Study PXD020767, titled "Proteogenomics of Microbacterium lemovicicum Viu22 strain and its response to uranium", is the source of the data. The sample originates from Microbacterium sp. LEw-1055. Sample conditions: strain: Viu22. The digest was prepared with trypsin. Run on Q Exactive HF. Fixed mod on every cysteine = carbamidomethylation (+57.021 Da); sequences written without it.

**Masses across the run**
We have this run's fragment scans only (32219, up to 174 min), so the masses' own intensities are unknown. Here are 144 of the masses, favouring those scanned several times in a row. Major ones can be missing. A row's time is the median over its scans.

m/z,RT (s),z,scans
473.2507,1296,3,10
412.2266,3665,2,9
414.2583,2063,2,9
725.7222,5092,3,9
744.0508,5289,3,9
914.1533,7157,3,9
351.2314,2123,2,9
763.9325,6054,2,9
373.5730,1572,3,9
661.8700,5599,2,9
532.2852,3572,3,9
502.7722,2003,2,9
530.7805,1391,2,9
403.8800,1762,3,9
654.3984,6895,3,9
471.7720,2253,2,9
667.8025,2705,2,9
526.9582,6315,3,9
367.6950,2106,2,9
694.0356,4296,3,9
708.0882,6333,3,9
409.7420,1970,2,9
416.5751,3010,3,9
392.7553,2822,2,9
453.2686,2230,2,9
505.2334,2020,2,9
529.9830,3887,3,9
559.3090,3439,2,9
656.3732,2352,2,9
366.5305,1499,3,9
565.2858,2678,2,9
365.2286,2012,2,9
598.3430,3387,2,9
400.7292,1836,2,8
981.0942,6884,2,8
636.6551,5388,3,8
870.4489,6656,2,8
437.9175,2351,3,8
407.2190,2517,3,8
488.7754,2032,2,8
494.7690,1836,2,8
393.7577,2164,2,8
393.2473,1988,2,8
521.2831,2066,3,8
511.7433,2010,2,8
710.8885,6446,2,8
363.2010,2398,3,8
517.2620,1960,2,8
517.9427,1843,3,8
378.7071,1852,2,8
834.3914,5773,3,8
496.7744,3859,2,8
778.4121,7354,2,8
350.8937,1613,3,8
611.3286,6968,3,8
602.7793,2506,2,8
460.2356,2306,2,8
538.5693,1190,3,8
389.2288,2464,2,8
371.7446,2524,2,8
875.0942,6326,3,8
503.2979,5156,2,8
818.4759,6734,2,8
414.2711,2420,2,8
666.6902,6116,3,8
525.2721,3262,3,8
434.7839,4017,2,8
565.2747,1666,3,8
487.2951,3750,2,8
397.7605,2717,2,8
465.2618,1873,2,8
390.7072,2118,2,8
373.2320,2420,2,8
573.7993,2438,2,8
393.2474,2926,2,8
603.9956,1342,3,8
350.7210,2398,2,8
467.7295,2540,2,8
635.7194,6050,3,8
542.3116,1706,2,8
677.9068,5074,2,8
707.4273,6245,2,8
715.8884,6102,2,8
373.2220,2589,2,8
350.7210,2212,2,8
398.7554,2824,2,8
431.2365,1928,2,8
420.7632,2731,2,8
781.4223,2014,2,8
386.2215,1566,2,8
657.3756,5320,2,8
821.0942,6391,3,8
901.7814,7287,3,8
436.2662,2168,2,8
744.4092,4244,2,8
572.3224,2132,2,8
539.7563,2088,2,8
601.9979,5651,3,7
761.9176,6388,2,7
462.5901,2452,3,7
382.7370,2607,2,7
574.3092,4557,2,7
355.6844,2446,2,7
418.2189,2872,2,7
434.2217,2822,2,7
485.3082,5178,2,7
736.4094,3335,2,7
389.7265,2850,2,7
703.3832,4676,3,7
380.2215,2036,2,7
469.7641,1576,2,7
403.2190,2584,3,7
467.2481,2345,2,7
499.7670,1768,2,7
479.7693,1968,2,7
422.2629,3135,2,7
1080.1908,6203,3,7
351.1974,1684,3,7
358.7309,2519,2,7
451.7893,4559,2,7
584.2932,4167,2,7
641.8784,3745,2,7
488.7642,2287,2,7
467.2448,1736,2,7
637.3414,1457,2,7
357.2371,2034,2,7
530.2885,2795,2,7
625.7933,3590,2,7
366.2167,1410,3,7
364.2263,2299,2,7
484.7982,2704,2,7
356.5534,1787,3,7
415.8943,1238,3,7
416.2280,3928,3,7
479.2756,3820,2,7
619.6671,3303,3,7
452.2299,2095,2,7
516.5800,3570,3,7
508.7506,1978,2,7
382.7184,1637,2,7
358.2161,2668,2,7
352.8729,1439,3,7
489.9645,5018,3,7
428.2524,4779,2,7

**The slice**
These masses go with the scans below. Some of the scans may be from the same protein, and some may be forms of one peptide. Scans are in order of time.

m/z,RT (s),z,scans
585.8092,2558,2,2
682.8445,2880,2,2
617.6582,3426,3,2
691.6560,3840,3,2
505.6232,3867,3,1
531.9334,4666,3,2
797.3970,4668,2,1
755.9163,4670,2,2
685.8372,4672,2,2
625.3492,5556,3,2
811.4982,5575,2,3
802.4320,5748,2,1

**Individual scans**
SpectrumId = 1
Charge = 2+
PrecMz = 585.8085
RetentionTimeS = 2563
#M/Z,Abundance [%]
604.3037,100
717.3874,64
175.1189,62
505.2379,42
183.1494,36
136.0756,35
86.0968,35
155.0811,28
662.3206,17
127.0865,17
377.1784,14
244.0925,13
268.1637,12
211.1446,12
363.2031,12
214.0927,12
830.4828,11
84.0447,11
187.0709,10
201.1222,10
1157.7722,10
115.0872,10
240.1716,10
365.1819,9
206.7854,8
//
Candidates, best first:
1. ADGPLIVQSDR [0.99]
Source protein: DNA 3'-5' helicase (DC432_05975, A0A2T7WQJ0, Microbacterium testaceum)
Matched peaks:
immonium Q-NH3: 84.0447
immonium L/I: 86.0968
int GP-CO: 127.0865
int GP: 155.0811
y(1): 175.1189
int PL-CO: 183.1494
b(2): 187.0709
int PL: 211.1446
b(3): 244.0925
int GPL: 268.1637
y(3): 377.1784
y(4): 505.2379
y(5): 604.3037
y(6): 717.3874

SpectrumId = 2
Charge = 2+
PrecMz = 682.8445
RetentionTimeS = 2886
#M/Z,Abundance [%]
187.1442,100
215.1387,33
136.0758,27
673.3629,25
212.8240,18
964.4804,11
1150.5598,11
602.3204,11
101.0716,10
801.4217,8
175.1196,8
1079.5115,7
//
Candidates, best first:
1. TIADYQAGVEAAR [0.99]
Matched peaks:
immonium Q: 101.0716
immonium Y: 136.0758
y(1): 175.1196
a(2): 187.1442
b(2): 215.1387
y(6): 602.3204
y(7): 673.3629
y(8): 801.4217
y(9): 964.4804
y(10): 1079.5115
y(11): 1150.5598

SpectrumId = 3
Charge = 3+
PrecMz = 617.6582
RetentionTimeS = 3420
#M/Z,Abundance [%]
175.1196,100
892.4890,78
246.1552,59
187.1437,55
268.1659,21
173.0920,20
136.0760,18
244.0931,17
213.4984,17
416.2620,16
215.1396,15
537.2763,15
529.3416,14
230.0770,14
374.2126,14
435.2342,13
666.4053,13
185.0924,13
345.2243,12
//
Candidates, best first:
1. ATLTTIDNEPEHLAVAR [0.99]
Matched peaks:
b(2): 173.0920
y(1): 175.1196
int TL-CO: 187.1437
int TL: 215.1396
int DN: 230.0770
int NE: 244.0931
y(2): 246.1552
b(3)-H2O: 268.1659
y(3): 345.2243
y(4): 416.2620
y(5): 529.3416
y(6): 666.4053
y(8): 892.4890

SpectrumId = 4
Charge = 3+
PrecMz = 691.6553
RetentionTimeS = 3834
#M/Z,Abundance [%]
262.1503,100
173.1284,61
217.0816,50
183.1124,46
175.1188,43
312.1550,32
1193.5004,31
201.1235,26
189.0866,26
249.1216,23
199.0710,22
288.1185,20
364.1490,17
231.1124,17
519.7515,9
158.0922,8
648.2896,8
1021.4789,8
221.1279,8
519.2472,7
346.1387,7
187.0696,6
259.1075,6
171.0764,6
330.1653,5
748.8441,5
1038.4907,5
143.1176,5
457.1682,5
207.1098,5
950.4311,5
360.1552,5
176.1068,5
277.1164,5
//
Candidates, best first:
1. ISEFTDAVGDAYREQESR [0.90]
Matched peaks:
y(1)-NH3: 158.0922
a(2): 173.1284
y(1): 175.1188
b(2)-H2O: 183.1124
int DA: 187.0696
int SE-CO: 189.0866
int SE-H2O: 199.0710
b(2): 201.1235
int SE: 217.0816
int FT-CO: 221.1279
int FT-H2O: 231.1124
int FT: 249.1216
int EF-H2O: 259.1075
y(2): 262.1503
int EF: 277.1164
int TDA: 288.1185
b(3)-H2O: 312.1550
b(3): 330.1653
int SEF-H2O: 346.1387
int SEF: 364.1490
y(4): 519.2472
y(8)(2+): 519.7515
y(5): 648.2896
y(7)-NH3: 950.4311
y(8)-NH3: 1021.4789
y(8): 1038.4907
y(10)-NH3: 1193.5004

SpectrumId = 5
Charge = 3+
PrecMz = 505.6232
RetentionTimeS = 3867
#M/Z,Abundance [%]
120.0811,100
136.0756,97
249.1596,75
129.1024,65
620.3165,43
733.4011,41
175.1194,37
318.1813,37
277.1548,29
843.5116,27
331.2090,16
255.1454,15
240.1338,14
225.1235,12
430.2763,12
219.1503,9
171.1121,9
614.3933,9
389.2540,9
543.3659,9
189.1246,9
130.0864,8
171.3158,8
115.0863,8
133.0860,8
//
Candidates, best first:
1. (+42.01)-SLTAEKTQALVVGR [0.90]
Matched peaks:
y(1): 175.1194
b(2)-H2O: 225.1235
y(3): 331.2090
y(4): 430.2763
y(5): 543.3659
y(6): 614.3933
y(8): 843.5116

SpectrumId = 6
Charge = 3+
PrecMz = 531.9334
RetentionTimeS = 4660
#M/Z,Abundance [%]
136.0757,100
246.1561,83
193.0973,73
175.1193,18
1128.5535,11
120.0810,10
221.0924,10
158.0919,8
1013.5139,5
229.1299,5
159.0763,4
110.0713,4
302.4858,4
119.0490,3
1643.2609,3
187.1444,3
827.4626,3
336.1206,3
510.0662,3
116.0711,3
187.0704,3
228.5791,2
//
Candidates, best first:
1. GYDADTLREIVDAR [0.90]
Matched peaks:
immonium Y: 136.0757
y(1)-NH3: 158.0919
int DA-CO: 159.0763
y(1): 175.1193
int DA: 187.0704
a(2): 193.0973
b(2): 221.0924
y(2)-NH3: 229.1299
y(2): 246.1561
b(3): 336.1206

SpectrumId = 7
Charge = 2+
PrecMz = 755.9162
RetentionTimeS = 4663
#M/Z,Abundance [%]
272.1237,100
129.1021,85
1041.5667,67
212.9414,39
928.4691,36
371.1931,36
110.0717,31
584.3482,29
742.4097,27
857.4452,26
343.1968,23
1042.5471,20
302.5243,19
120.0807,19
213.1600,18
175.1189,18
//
Candidates, best first:
1. GVDVVLADASPAQLR [0.99]
Matched peaks:
a(2): 129.1021
y(1): 175.1189
int VL: 213.1600
b(3): 272.1237
a(4): 343.1968
b(4): 371.1931
y(5): 584.3482
y(7): 742.4097
y(8): 857.4452
y(9): 928.4691
y(10): 1041.5667

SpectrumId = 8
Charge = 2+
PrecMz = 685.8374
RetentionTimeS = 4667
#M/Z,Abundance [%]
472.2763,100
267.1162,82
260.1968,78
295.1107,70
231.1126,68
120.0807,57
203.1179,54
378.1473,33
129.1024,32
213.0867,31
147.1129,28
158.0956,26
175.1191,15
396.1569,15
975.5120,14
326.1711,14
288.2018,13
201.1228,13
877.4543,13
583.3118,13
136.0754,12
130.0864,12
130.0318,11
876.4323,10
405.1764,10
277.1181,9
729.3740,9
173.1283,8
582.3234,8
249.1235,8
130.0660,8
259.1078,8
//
Candidates, best first:
1. M(+15.99)FTVFEQPDLK [0.65]
2. MYTVFEQPDLK [0.20]
Matched peaks under the best match:
immonium F: 120.0807
y(1)-H2O: 129.1024
y(1)-NH3: 130.0864
y(1): 147.1129
int TV-CO: 173.1283
int TV: 201.1228
int PD: 213.0867
b(2)-CH4SO: 231.1126
int FT: 249.1235
int FE-H2O: 259.1078
y(2): 260.1968
a(2): 267.1162
int FE: 277.1181
b(2): 295.1107
int PDL: 326.1711
b(3)-H2O: 378.1473
b(3): 396.1569
int FEQ: 405.1764
y(4): 472.2763
y(5)-H2O: 582.3234
y(5)-NH3: 583.3118
y(6): 729.3740
y(7): 876.4323
y(8): 975.5120

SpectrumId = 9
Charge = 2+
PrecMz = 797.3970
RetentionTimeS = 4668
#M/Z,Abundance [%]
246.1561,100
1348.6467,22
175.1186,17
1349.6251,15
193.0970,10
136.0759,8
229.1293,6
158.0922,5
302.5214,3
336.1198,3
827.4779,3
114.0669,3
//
Same neutral mass as scan 6, at another charge and at about the same time. Shared peaks include scan 6's b(3), y(1) and y(2).
Candidates, best first:
1. GYDADTLREIVDAR [0.60]
2. anything else [0.40]
Matched peaks:
immonium Y: 136.0759
y(1)-NH3: 158.0922
y(1): 175.1186
a(2): 193.0970
y(2)-NH3: 229.1293
y(2): 246.1561
b(3): 336.1198
b(12): 1348.6467

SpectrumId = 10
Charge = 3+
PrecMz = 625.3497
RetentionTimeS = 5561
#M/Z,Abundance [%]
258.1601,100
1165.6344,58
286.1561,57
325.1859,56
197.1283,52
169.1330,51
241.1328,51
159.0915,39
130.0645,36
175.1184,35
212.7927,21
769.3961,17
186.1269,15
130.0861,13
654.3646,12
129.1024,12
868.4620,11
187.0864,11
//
Candidates, best first:
1. WVVPVQPSIVDLAASHR [0.90]
Matched peaks:
immonium W: 159.0915
int VP-CO: 169.1330
y(1): 175.1184
int VP: 197.1283
a(2): 258.1601
b(2): 286.1561
int PVQ: 325.1859
y(6): 654.3646
y(7): 769.3961
y(8): 868.4620
y(11): 1165.6344

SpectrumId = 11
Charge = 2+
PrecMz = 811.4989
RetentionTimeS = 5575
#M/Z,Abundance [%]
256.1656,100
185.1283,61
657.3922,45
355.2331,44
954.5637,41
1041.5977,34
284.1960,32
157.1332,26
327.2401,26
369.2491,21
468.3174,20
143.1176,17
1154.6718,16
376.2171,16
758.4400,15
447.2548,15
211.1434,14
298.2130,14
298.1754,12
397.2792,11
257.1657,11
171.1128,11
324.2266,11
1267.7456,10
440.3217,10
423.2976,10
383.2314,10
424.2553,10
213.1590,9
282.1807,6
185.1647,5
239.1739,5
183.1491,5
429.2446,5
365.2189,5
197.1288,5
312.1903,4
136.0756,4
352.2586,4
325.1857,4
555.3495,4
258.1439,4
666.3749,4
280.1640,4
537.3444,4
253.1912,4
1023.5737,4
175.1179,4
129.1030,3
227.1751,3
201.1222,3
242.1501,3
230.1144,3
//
Candidates, best first:
1. ALAVLLSPVTPIATQK [0.99]
Matched peaks:
y(1)-H2O: 129.1030
int AV-CO: 143.1176
a(2): 157.1332
int AV: 171.1128
int PI-CO: 183.1491
b(2): 185.1283
int VL-CO: 185.1647
int PV: 197.1288
int LS: 201.1222
int PI: 211.1434
int VL: 213.1590
int LL: 227.1751
int TQ: 230.1144
b(3): 256.1656
y(2)-NH3: 258.1439
int LSP-H2O: 280.1640
int PIA: 282.1807
int LAV: 284.1960
int LSP: 298.1754
int TPI: 312.1903
a(4): 327.2401
b(4): 355.2331
y(3): 376.2171
int TPIA: 383.2314
int LAVL: 397.2792
y(4)-H2O: 429.2446
a(5): 440.3217
y(4): 447.2548
b(5): 468.3174
y(6): 657.3922
y(7): 758.4400
y(9): 954.5637
y(10)-H2O: 1023.5737
y(10): 1041.5977
y(11): 1154.6718

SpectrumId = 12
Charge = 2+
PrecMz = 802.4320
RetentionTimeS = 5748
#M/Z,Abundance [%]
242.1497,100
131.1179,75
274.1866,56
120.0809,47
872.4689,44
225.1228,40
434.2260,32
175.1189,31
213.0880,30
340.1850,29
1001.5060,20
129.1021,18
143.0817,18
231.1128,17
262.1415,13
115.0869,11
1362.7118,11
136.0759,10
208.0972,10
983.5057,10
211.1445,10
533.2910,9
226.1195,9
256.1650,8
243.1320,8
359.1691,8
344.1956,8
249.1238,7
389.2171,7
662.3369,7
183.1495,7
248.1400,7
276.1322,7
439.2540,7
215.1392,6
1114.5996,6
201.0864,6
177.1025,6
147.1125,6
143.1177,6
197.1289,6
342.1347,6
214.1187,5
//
Candidates, best first:
1. IQFTIEPLEVTADK [0.99]
Matched peaks:
immonium F: 120.0809
y(1)-H2O: 129.1021
y(1): 147.1125
int PL-CO: 183.1495
int TI-H2O: 197.1289
int PL: 211.1445
int TI: 215.1392
b(2)-NH3: 225.1228
int FT-H2O: 231.1128
b(2): 242.1497
int IE: 243.1320
int QF-CO: 248.1400
int FT: 249.1238
y(2): 262.1415
int QF: 276.1322
int IEP: 340.1850
b(3): 389.2171
y(4): 434.2260
int PLEV: 439.2540
y(5): 533.2910
y(6): 662.3369
y(8): 872.4689
y(9)-H2O: 983.5057
y(9): 1001.5060
y(10): 1114.5996
y(12): 1362.7118

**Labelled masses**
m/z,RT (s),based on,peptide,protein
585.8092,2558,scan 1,ADGPLIVQSDR,DNA 3'-5' helicase (A0A2T7WQJ0)
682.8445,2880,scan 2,TIADYQAGVEAAR,-
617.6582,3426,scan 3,ATLTTIDNEPEHLAVAR,-
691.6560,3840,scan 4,ISEFTDAVGDAYREQESR,-
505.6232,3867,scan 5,(+42.01)-SLTAEKTQALVVGR,-
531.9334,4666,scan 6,GYDADTLREIVDAR,-
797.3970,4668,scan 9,GYDADTLREIVDAR (uncertain),-
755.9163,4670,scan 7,GVDVVLADASPAQLR,-
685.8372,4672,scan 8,M(+15.99)FTVFEQPDLK (uncertain),-
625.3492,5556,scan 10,WVVPVQPSIVDLAASHR,-
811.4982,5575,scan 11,ALAVLLSPVTPIATQK,-
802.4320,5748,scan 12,IQFTIEPLEVTADK,-